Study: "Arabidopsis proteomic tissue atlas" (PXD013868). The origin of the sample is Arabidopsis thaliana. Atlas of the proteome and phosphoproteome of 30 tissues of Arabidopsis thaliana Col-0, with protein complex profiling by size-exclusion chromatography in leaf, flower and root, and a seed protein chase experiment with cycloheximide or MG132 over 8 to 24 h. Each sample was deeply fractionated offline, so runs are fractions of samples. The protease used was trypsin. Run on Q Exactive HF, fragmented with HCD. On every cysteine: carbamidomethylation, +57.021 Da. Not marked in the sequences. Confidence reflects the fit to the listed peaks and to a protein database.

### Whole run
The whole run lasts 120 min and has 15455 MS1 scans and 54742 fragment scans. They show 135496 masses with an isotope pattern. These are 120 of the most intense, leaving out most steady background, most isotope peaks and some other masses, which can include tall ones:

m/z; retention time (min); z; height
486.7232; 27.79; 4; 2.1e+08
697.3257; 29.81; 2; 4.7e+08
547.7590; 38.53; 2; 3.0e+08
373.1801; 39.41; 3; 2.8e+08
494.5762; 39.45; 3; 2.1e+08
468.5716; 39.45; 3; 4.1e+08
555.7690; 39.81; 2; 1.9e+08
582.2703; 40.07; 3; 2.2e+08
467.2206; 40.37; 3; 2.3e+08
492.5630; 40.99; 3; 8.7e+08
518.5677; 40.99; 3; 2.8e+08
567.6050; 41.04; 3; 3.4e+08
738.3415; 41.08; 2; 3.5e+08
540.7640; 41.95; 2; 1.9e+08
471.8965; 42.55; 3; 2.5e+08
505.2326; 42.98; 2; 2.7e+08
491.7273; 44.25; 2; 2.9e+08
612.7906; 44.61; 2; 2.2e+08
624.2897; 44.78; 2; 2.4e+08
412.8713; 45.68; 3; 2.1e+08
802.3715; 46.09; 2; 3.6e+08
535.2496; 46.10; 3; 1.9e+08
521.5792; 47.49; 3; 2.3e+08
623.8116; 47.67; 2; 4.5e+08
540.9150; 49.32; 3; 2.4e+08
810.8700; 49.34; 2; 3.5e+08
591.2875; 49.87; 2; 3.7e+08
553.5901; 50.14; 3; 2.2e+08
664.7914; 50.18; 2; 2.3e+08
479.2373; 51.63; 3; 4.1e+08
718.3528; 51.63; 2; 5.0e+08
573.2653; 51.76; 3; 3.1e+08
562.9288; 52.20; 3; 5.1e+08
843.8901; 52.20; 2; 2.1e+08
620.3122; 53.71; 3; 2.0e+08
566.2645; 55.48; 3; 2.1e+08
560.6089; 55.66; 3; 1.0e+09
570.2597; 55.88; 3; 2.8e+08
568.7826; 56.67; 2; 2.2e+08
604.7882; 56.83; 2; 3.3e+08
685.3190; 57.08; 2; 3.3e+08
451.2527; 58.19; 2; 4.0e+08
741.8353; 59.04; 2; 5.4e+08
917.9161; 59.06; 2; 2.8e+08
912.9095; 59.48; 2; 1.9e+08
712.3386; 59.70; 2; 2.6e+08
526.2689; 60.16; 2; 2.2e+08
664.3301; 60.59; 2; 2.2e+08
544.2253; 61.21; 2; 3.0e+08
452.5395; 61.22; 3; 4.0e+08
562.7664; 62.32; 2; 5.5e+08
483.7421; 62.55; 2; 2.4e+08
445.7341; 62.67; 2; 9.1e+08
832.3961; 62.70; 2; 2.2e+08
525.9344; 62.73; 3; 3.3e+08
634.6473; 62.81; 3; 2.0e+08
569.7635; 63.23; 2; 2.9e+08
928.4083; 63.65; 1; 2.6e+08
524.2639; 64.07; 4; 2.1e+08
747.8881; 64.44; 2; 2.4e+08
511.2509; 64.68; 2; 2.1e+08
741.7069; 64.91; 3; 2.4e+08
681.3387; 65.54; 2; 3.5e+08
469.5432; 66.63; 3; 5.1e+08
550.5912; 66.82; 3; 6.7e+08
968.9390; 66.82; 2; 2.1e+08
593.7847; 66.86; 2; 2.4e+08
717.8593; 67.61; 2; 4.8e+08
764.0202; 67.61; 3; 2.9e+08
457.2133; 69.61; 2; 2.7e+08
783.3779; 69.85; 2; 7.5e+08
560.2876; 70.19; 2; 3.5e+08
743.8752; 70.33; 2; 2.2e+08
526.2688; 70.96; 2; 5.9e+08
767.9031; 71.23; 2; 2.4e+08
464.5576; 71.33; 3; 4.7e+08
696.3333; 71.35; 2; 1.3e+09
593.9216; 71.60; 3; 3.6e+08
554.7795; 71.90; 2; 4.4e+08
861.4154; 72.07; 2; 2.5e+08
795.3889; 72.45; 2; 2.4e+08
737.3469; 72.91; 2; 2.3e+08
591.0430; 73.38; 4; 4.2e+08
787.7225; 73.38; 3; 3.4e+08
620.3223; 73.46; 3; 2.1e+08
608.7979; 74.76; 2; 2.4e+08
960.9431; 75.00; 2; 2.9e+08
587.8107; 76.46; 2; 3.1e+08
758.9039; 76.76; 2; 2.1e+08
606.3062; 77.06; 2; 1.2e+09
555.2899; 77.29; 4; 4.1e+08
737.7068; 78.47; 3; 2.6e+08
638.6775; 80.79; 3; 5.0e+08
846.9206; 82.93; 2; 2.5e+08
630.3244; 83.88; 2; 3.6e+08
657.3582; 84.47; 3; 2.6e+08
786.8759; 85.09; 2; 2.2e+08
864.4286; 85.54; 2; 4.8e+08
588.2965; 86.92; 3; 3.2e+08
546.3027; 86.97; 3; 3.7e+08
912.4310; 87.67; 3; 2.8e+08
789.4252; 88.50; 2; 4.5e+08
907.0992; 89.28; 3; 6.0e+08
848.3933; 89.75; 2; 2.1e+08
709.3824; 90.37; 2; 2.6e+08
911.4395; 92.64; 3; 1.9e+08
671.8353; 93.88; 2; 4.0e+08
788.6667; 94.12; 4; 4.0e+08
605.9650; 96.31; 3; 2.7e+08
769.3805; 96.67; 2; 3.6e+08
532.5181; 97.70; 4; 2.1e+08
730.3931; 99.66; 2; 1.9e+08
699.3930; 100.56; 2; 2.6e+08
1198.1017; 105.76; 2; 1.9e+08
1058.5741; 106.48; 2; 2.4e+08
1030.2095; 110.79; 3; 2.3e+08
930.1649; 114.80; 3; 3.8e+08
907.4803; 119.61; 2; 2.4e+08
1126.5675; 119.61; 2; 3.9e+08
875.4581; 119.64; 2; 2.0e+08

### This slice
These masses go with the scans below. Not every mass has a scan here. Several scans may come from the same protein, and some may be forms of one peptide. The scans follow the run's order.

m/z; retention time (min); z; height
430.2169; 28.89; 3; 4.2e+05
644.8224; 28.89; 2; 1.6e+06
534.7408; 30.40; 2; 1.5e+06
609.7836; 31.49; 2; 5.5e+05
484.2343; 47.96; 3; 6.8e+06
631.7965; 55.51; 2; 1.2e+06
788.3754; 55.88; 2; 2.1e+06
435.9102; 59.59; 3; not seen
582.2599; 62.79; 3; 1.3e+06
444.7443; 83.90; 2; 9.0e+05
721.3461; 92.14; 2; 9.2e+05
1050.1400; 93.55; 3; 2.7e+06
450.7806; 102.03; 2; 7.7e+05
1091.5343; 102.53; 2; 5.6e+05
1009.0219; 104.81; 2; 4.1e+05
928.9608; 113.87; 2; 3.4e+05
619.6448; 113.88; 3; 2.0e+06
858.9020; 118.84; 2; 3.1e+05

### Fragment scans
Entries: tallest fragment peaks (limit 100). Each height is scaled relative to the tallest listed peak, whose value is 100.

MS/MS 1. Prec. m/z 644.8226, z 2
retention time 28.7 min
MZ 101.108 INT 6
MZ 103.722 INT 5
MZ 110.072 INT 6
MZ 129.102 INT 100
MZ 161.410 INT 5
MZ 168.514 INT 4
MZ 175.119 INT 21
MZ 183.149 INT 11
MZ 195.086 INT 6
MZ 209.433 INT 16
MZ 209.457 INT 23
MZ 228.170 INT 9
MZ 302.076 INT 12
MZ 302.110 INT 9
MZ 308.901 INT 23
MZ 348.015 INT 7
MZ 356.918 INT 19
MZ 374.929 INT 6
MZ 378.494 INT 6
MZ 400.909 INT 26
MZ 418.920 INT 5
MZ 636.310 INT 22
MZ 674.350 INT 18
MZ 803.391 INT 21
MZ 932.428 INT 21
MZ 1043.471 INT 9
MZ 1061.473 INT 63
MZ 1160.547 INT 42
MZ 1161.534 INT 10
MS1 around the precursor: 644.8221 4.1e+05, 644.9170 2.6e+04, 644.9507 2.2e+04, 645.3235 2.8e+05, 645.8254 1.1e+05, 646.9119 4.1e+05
Ranked matches:
  KVEEEQELER | very strong, 99%
Peak identities: {"y8+": 1061.473, "y9+": 1160.547, "parent-NH3++": 636.310, "y1+": 175.119, "y7+": 932.428, "y6+": 803.391, "y5+": 674.350, "y8-H2O+": 1043.471, "b2+": 228.170, "a1+": 101.108}

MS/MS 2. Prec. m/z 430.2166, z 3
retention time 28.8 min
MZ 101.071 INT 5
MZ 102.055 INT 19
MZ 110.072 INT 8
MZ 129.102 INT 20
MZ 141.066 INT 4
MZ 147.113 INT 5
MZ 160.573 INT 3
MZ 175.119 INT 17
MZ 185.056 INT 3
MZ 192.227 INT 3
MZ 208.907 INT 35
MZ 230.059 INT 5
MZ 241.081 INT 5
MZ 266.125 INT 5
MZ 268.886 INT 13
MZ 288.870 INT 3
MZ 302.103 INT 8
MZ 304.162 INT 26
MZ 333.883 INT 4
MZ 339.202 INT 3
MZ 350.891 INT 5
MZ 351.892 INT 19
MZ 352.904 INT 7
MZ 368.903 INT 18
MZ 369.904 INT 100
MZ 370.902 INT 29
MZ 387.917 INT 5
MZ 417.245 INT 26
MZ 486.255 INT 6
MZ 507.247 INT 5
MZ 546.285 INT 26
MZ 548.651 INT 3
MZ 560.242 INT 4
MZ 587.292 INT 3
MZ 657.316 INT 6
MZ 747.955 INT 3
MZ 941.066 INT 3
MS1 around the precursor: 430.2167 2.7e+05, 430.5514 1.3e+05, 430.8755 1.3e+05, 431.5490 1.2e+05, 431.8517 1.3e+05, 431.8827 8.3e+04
Ranked matches:
  KVEEEQELER | very strong, 99%
Peak identities: {"y3+": 417.245, "y2+": 304.162, "y4+": 546.285, "immonium E": 102.055, "y1+": 175.119, "b4+": 486.255, "y5-NH3+": 657.316, "immonium Q": 101.071, "b3-H2O+": 339.202}

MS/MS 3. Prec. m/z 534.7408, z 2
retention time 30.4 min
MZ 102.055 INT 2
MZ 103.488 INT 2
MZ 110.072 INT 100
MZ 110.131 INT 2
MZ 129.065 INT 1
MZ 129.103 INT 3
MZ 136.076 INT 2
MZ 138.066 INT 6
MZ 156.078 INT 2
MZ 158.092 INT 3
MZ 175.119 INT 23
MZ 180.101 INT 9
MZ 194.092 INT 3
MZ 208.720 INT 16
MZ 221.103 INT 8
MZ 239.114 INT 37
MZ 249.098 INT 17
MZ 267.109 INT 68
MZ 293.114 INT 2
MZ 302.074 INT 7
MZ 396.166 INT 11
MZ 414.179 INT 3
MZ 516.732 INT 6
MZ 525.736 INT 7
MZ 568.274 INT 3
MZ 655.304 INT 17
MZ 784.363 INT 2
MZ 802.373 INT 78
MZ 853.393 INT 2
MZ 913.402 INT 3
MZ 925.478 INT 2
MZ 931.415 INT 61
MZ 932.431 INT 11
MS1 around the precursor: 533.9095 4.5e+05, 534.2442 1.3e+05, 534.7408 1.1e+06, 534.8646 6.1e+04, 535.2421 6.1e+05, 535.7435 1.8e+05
Ranked matches:
  HEFSTYER | very strong, 99%
Peak identities: {"immonium H": 110.072, "y6+": 802.373, "b2+": 267.109, "y7+": 931.415, "a2+": 239.114, "y1+": 175.119, "b2-H2O+": 249.098, "y5+": 655.304, "b3-H2O+": 396.166, "parent-H2O++": 525.736, "y4+": 568.274, "y7-H2O+": 913.402, "b3+": 414.179, "y1-NH3+": 158.092, "immonium Y": 136.076, "immonium E": 102.055, "y6-H2O+": 784.363, "internal YE": 293.114}

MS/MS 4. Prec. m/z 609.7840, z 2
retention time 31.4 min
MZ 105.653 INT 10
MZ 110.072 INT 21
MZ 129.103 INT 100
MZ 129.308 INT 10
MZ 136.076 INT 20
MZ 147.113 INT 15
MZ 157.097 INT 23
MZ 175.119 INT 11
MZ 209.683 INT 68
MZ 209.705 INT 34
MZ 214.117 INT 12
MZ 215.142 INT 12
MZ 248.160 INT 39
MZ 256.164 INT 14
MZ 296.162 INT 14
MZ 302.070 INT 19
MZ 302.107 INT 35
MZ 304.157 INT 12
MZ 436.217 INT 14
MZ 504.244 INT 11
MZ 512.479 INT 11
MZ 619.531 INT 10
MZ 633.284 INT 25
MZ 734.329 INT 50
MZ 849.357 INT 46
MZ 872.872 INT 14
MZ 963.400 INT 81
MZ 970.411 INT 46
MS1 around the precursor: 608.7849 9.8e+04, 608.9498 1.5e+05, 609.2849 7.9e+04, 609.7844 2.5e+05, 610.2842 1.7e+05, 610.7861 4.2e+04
Ranked matches:
  GVVNDTEAEER | very strong, 99%
Peak identities: {"a2+": 129.103, "y8+": 963.400, "y6+": 734.329, "y7+": 849.357, "y5+": 633.284, "b2+": 157.097, "b3+": 256.164, "y2+": 304.157, "internal VN": 214.117, "y4+": 504.244, "y1+": 175.119}

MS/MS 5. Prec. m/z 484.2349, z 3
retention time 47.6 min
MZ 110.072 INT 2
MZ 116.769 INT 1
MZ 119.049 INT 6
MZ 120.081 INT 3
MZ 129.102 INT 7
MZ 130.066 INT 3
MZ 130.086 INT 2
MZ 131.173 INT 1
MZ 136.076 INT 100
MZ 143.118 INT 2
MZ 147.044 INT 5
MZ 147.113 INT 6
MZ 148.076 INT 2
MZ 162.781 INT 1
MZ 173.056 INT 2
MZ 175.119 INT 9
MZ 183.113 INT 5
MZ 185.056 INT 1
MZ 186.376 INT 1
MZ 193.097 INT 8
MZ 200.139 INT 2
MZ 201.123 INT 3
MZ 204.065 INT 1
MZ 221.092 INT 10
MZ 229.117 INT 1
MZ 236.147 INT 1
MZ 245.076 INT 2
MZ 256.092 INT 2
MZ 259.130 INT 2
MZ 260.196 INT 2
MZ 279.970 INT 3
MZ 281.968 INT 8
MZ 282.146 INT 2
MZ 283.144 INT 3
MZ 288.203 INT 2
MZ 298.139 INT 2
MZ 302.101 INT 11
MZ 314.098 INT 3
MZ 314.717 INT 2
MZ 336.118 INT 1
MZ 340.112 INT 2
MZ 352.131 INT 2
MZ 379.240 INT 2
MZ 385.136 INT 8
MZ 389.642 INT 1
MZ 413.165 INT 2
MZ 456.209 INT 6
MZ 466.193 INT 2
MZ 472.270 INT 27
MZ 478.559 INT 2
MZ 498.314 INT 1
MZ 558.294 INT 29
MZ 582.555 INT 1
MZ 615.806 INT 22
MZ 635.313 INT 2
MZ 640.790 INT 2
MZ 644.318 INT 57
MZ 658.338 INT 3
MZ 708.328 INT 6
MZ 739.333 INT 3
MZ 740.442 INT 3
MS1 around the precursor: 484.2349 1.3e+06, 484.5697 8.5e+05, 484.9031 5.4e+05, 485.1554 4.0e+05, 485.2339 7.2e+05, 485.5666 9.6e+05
Ranked matches:
  YGDGDGEELALRR | very strong, 99%
Peak identities: {"immonium Y": 136.076, "y12++": 644.318, "y10++": 558.294, "y8++": 472.270, "y11++": 615.806, "internal DGE": 302.101, "b2+": 221.092, "y1+": 175.119, "a2+": 193.097, "y6-NH3+": 740.442, "y12-H2O++": 635.313, "parent-NH3+++": 478.559, "y5++": 314.717, "y6++": 379.240, "internal GD": 173.056, "y4-NH3+": 498.314, "b3+": 336.118}

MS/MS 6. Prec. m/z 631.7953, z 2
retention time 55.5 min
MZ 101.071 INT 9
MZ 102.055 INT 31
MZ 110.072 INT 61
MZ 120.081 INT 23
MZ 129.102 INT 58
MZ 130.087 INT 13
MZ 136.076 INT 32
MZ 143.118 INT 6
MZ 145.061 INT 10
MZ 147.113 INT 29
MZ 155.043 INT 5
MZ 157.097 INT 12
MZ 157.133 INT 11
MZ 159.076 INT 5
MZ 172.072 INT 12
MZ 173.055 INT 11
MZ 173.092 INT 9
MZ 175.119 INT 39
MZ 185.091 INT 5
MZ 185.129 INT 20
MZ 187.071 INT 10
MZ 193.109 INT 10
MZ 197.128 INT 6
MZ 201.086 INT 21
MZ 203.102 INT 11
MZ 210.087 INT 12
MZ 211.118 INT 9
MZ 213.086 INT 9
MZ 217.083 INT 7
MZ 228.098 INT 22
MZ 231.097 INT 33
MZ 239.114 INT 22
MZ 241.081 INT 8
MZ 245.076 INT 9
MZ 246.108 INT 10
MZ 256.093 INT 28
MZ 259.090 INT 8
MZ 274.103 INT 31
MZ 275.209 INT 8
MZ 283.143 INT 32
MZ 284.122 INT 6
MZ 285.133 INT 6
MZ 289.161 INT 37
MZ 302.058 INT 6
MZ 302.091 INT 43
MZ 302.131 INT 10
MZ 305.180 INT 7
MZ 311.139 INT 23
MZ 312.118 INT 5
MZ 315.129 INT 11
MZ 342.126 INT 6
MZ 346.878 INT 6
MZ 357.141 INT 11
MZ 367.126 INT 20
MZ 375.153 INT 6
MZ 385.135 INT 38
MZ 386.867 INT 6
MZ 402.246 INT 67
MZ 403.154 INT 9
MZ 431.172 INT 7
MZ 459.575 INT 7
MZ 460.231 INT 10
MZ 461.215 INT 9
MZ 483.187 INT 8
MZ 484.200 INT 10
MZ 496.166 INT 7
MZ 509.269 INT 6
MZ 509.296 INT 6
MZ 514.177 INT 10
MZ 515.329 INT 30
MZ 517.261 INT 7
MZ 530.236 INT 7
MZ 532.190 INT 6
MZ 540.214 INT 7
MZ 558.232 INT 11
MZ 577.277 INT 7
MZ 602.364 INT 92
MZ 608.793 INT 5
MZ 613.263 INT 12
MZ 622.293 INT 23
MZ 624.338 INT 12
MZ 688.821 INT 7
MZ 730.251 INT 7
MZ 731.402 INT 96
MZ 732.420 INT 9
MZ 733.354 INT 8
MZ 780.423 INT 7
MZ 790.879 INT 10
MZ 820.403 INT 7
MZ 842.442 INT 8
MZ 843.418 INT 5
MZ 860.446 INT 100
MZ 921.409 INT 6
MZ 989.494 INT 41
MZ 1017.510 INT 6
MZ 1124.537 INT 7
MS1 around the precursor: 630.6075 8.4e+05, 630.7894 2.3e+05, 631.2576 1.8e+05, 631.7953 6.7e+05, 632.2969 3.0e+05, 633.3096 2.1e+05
Ranked matches:
  N(deam)GTEEESILNR | very strong, 99%
Peak identities: {"y7+": 860.446, "y6+": 731.402, "y5+": 602.364, "y3+": 402.246, "y8+": 989.494, "y1+": 175.119, "b4-H2O+": 385.135, "y2+": 289.161, "internal TE": 231.097, "immonium E": 102.055, "b3+": 274.103, "y4+": 515.329, "b3-H2O+": 256.093, "b2+": 173.055, "internal TE-CO": 203.102, "a2+": 145.061, "b5-H2O+": 514.177, "a3+": 246.108, "internal TE-H2O": 213.086, "internal EE": 259.090, "internal EE-H2O": 241.081, "y7-H2O+": 842.442, "b7-H2O+": 730.251, "internal ES": 217.083, "b5+": 532.190, "y7-NH3+": 843.418, "b2-H2O+": 155.043, "internal GT": 159.076}

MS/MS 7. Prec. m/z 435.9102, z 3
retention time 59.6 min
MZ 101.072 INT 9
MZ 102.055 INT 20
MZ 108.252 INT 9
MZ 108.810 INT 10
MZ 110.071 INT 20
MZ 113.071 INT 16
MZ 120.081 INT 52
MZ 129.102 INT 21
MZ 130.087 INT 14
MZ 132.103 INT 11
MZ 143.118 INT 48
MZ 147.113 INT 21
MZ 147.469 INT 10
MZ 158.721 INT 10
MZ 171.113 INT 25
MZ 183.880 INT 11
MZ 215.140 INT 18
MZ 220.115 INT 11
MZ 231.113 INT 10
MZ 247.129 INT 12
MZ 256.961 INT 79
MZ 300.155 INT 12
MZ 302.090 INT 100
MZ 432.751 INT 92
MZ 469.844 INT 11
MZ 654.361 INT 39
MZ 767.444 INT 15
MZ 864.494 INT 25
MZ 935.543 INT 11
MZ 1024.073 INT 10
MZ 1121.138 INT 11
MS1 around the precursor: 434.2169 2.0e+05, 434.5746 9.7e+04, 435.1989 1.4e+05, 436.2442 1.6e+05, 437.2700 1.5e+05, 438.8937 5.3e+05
Ranked matches:
  AGLEAPLEQIHK | strong, 90%
Peak identities: {"y7++": 432.751, "y5+": 654.361, "y7+": 864.494, "y1+": 147.113, "y1-H2O+": 129.102, "immonium E": 102.055, "immonium H": 110.071, "y6+": 767.444, "y1-NH3+": 130.087, "internal GLE": 300.155, "y8+": 935.543, "a2+": 101.072}

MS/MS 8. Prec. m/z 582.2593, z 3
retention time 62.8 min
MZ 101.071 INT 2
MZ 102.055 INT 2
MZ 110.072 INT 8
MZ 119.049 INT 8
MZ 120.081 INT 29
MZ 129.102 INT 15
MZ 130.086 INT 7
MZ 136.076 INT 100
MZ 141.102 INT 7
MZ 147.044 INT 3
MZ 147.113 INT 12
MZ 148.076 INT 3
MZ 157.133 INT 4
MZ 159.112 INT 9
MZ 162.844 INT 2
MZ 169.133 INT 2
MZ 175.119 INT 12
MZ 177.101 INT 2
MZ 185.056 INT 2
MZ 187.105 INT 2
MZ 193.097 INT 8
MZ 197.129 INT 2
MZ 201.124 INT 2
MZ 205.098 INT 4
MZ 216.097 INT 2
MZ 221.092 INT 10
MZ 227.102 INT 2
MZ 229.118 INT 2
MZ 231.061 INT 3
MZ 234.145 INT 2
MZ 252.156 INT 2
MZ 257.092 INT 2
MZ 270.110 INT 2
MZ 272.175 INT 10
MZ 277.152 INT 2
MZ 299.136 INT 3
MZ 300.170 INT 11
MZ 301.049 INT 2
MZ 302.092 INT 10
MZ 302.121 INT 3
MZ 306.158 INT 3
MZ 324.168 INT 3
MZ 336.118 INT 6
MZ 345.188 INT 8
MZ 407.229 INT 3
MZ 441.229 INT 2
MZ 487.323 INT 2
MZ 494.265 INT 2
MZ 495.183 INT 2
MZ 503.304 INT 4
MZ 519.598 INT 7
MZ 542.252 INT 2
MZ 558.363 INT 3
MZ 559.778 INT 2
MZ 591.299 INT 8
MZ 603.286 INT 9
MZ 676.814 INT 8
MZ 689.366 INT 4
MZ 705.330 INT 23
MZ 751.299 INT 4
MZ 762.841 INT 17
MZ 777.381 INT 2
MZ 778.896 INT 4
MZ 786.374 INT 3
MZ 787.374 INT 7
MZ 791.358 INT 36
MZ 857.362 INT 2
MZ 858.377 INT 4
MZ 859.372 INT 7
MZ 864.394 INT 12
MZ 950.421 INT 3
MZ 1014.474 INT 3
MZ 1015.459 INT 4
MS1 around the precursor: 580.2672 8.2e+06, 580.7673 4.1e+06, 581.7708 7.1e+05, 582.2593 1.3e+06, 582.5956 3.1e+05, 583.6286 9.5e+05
Ranked matches:
  YGDGFSQWDADATRR | very strong, 99%
Peak identities: {"immonium Y": 136.076, "y14++": 791.358, "immonium F": 120.081, "y12++": 705.330, "y13++": 762.841, "y1+": 175.119, "b2+": 221.092, "y10++": 603.286, "y6++": 345.188, "a2+": 193.097, "y11++": 676.814, "y7-NH3+": 787.374, "b3+": 336.118, "y4+": 503.304, "internal GF": 205.098, "y6+": 689.366, "y4++": 252.156, "internal SQ": 216.097, "internal GF-CO": 177.101, "immonium Q": 101.071}

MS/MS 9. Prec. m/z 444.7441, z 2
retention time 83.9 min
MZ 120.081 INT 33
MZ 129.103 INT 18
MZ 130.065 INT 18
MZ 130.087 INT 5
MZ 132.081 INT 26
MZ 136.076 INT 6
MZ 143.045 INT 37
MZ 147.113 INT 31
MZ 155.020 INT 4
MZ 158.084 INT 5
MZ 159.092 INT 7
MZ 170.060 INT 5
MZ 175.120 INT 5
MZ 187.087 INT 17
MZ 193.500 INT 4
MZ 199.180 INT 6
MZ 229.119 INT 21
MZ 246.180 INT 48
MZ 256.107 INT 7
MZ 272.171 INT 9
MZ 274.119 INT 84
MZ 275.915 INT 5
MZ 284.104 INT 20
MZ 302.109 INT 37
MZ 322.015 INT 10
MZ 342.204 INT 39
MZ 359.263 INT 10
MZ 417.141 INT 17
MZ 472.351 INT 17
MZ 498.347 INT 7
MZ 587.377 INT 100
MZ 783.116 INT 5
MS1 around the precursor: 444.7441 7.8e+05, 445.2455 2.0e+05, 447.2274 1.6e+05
Ranked matches:
  DWDLIVK | very strong, 99%
Peak identities: {"y5+": 587.377, "a2+": 274.119, "y2+": 246.180, "internal DLI": 342.204, "b2+": 302.109, "y1+": 147.113, "internal DL": 229.119, "b2-H2O+": 284.104, "y1-H2O+": 129.103, "y4+": 472.351, "b3+": 417.141, "y3+": 359.263, "immonium W": 159.092, "y1-NH3+": 130.087}

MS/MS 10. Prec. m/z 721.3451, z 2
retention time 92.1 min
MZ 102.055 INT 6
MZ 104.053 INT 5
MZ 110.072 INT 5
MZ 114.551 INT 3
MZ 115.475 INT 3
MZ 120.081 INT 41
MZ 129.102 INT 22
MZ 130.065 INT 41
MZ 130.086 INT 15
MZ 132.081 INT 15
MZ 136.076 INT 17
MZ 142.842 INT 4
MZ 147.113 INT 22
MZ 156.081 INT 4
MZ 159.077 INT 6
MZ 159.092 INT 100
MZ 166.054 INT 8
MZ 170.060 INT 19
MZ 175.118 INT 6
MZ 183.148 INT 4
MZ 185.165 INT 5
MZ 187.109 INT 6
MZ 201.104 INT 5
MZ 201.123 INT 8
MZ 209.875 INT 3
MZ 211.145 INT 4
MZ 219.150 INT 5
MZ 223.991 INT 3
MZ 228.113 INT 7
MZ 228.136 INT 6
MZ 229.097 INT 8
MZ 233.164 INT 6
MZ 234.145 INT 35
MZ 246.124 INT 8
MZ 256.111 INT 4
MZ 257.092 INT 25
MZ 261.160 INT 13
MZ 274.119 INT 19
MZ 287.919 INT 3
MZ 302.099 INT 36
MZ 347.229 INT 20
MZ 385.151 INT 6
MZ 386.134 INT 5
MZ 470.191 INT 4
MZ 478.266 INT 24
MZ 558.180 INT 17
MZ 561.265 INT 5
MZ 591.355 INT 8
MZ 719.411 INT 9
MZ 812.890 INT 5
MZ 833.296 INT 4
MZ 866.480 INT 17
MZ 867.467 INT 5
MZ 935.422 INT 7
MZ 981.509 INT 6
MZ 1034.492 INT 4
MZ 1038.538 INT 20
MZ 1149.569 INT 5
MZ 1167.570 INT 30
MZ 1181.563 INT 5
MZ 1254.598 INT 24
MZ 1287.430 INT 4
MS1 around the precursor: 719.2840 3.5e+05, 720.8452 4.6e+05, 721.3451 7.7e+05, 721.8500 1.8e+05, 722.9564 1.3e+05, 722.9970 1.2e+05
Ranked matches:
  WSEGDFQIMLSK as its M+1 isotope | very strong, 99%
Peak identities: {"immonium W": 159.092, "immonium F": 120.081, "internal EGD": 302.099, "y2+": 234.145, "y10+": 1167.570, "y4+": 478.266, "y11+": 1254.598, "y1+": 147.113, "y1-H2O+": 129.102, "y9+": 1038.538, "y3+": 347.229, "b2+": 274.119, "y7+": 866.480, "y1-NH3+": 130.086, "y6+": 719.411, "internal LS": 201.123, "y5+": 591.355, "a2+": 246.124, "b3-H2O+": 385.151, "y8+": 981.509, "immonium E": 102.055, "immonium M": 104.053, "y10-H2O+": 1149.569, "b2-H2O+": 256.111}

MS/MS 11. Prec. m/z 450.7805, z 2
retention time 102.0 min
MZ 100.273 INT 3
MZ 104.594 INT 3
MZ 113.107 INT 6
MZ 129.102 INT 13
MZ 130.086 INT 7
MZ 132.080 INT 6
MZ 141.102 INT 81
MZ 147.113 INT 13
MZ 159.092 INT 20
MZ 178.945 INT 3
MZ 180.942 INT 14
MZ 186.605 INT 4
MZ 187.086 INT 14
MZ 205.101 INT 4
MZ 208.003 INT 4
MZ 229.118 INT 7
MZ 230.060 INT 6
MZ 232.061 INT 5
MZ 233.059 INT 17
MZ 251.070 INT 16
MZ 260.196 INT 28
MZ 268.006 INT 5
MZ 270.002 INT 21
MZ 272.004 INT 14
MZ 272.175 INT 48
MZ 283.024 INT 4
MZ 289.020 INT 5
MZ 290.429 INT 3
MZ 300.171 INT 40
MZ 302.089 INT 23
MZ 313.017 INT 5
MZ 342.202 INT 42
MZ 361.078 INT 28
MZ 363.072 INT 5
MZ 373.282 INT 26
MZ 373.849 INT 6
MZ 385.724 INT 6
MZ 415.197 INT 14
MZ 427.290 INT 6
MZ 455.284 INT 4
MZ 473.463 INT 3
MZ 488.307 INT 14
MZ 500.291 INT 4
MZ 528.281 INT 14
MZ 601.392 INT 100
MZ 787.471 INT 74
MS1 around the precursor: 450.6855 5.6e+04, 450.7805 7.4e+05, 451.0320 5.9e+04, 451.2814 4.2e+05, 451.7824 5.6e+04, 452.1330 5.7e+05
Ranked matches:
  IWLDLLK | very strong, 99%
Peak identities: {"y5+": 601.392, "y6+": 787.471, "a2+": 272.175, "internal LDL": 342.202, "b2+": 300.171, "y2+": 260.196, "y3+": 373.282, "immonium W": 159.092, "y4+": 488.307, "b4+": 528.281, "internal WLD": 415.197, "y1+": 147.113, "y1-H2O+": 129.102, "internal LD": 229.118, "y1-NH3+": 130.086, "y6-NH3++": 385.724, "internal LDLL": 455.284}

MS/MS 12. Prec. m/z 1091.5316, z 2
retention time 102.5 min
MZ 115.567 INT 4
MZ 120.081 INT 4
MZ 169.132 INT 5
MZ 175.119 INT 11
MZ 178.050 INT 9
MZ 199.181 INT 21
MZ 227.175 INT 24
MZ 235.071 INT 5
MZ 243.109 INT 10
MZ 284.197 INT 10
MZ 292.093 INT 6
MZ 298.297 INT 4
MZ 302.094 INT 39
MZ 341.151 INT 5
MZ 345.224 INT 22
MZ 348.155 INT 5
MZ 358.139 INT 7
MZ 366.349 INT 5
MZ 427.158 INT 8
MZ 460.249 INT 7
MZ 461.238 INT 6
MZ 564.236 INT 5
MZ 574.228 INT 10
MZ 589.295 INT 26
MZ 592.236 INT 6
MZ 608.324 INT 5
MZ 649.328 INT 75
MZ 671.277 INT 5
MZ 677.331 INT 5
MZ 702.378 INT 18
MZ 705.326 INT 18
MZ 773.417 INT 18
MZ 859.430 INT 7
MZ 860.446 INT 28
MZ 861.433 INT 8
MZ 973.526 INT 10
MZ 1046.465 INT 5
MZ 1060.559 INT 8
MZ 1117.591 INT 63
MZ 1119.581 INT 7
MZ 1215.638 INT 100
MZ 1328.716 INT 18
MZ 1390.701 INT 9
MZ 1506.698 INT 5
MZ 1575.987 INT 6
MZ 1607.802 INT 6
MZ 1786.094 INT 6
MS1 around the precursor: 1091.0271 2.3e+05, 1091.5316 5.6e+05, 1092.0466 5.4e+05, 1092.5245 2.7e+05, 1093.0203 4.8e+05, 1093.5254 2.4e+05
Ranked matches:
  M(ox)SINLRSSGCSSPISATLER | strong, 90%
Peak identities: {"y1+": 175.119, "y9+": 973.526, "y10+": 1060.559, "y15+": 1607.802, "b14+": 1506.698, "b3+": 348.155, "b2+": 235.071}

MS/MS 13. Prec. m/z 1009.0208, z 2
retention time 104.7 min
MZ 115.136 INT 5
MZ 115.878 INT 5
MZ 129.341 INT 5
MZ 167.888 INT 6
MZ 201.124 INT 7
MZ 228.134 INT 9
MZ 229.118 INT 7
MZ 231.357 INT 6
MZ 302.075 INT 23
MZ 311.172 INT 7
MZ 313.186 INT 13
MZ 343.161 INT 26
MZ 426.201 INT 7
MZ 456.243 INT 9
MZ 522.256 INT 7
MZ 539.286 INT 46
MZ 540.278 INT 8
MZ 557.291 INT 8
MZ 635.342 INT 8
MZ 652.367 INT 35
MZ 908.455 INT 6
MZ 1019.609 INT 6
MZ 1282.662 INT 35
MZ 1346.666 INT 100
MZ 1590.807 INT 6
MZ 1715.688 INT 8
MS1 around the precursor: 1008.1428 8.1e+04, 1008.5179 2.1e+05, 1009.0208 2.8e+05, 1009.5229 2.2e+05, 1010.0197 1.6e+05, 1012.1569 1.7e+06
Ranked matches:
  DLNLTIPLGSEVVDDM(ox)IR as its M+1 isotope | strong, 90%
Peak identities: {"y12+": 1346.666, "b5-H2O+": 539.286, "y12-CH4SO+": 1282.662, "b6-H2O+": 652.367, "b3+": 343.161, "b4+": 456.243, "internal LN": 228.134, "b5+": 557.291, "b2+": 229.118, "a2+": 201.124}

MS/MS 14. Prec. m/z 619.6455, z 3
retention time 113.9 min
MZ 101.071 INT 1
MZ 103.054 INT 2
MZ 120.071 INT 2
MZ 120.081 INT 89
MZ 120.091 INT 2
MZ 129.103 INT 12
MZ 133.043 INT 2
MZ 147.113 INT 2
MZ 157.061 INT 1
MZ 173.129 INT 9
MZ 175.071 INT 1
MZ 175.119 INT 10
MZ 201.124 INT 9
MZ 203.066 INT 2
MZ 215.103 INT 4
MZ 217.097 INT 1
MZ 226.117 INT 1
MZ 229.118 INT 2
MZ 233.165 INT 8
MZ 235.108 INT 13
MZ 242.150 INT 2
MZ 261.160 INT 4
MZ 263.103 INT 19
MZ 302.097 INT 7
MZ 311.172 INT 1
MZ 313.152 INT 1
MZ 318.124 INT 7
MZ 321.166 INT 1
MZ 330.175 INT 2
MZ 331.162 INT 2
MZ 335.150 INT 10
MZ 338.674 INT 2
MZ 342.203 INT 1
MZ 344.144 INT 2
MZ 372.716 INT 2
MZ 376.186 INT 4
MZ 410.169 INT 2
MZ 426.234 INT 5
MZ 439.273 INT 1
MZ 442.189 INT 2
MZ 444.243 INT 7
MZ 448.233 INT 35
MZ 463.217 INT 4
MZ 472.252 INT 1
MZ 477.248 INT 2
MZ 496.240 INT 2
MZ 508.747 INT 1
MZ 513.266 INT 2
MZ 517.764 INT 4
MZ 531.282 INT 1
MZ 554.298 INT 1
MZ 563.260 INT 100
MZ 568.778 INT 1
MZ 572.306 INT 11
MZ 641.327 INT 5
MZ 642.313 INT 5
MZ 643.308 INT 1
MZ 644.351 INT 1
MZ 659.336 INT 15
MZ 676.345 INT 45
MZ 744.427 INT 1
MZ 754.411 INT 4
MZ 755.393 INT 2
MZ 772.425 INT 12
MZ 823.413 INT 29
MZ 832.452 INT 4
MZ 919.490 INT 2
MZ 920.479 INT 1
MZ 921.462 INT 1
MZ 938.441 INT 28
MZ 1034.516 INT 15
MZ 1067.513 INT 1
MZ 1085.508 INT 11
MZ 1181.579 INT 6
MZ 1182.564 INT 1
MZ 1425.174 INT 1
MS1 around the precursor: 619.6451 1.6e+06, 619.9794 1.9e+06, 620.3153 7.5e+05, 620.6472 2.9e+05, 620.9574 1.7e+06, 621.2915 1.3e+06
Ranked matches:
  SDKLQSLFDFIDICR | very strong, 99%
Peak identities: {"y4+": 563.260, "immonium F": 120.081, "y5+": 676.345, "y3+": 448.233, "y6+": 823.413, "y7+": 938.441, "internal FD": 263.103, "b6+": 659.336, "b9+": 1034.516, "internal FD-CO": 235.108, "b7+": 772.425, "b5+": 572.306, "y8+": 1085.508, "y2+": 335.150, "y1+": 175.119, "internal SL-CO": 173.129, "internal SL": 201.124, "internal LF-CO": 233.165, "y2-NH3+": 318.124, "b4+": 444.243, "b10+": 1181.579, "b6-NH3+": 642.313, "b6-H2O+": 641.327, "b4-H2O+": 426.234, "b7-H2O+": 754.411, "internal LFD": 376.186, "internal LF": 261.160, "internal SLFD": 463.217, "b9++": 517.764, "internal FDF": 410.169, "b3+": 331.162, "b8+": 919.490, "b2+": 203.066, "b7-NH3+": 755.393, "b6++": 330.175, "internal ID": 229.118, "y5++": 338.674, "internal LQ": 242.150, "immonium C(cam)": 133.043, "y10++": 643.308, "a2+": 175.071, "b3-H2O+": 313.152, "immonium Q": 101.071, "b6-H2O++": 321.166, "a7+": 744.427, "b5-H2O+": 554.298, "internal IDI": 342.203}

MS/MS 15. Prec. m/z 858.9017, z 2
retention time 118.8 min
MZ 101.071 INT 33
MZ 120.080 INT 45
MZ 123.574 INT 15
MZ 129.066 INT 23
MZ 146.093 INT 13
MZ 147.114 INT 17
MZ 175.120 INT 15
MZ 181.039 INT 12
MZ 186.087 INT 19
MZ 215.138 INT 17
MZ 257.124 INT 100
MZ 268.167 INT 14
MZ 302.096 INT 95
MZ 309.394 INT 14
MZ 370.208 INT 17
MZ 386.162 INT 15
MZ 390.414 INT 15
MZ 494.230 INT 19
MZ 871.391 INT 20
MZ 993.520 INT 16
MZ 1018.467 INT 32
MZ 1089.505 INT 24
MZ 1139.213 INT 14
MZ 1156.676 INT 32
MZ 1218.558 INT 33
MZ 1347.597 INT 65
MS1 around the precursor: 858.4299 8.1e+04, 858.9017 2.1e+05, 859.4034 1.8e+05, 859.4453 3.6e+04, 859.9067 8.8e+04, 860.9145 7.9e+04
Ranked matches:
  AGQLEEAFMFVESMK | very strong, 99%
Peak identities: {"b3+": 257.124, "y11+": 1347.597, "immonium F": 120.080, "y10+": 1218.558, "a2+": 101.071, "y8+": 1018.467, "y9+": 1089.505, "b2+": 129.066, "y7+": 871.391, "internal GQ": 186.087, "y4+": 494.230, "y1+": 147.114, "b4+": 370.208}

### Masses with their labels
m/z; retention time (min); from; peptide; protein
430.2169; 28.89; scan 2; KVEEEQELER; PUX13
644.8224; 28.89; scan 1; KVEEEQELER; PUX13
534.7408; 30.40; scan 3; HEFSTYER; ATX2
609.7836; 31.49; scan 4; GVVNDTEAEER; ATX2
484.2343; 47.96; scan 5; YGDGDGEELALRR; ATX2
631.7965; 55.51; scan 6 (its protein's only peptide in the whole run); N(deam)GTEEESILNR; CALS11 (rests on one peptide)
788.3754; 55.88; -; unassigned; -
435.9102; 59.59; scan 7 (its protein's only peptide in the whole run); AGLEAPLEQIHK; RPS20B (rests on one peptide)
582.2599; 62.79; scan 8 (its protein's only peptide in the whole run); YGDGFSQWDADATRR; CSLE1 (rests on one peptide)
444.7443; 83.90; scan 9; DWDLIVK; GA2
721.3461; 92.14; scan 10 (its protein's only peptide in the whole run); WSEGDFQIMLSK as its M+1 isotope; CSLE1 (rests on one peptide)
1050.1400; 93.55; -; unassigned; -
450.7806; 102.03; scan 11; IWLDLLK; GA2
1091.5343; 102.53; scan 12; M(ox)SINLRSSGCSSPISATLER; GA2
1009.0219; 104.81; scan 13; DLNLTIPLGSEVVDDM(ox)IR as its M+1 isotope; GA2
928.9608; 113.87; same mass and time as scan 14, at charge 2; SDKLQSLFDFIDICR; PUX13
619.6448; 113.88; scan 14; SDKLQSLFDFIDICR; PUX13
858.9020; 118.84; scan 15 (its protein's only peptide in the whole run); AGQLEEAFMFVESMK; PCMP-E40 (rests on one peptide)

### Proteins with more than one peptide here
- Scans 1, 2 and 14: 2 peptides of Plant UBX domain-containing protein 13 (PUX13, Q9C5G7). These scans cover residues 418-427 and 467-481 of its 525 residues.
- Scans 3, 4 and 5: 3 peptides of Histone-lysine N-methyltransferase ATX2 (ATX2, P0CB22). These scans cover residues 254-266, 881-888 and 1056-1066 of its 1083 residues.
- Scans 8 and 10: 2 peptides of Cellulose synthase-like protein E1 (CSLE1, Q8VZK9). These scans cover residues 232-246 and 485-496 of its 729 residues.
- Scans 9, 11, 12 and 13: 4 peptides of Ent-kaur-16-ene synthase, chloroplastic (GA2, Q9SAK2). These scans cover residues 1-20, 165-182, 215-221 and 599-605 of its 785 residues.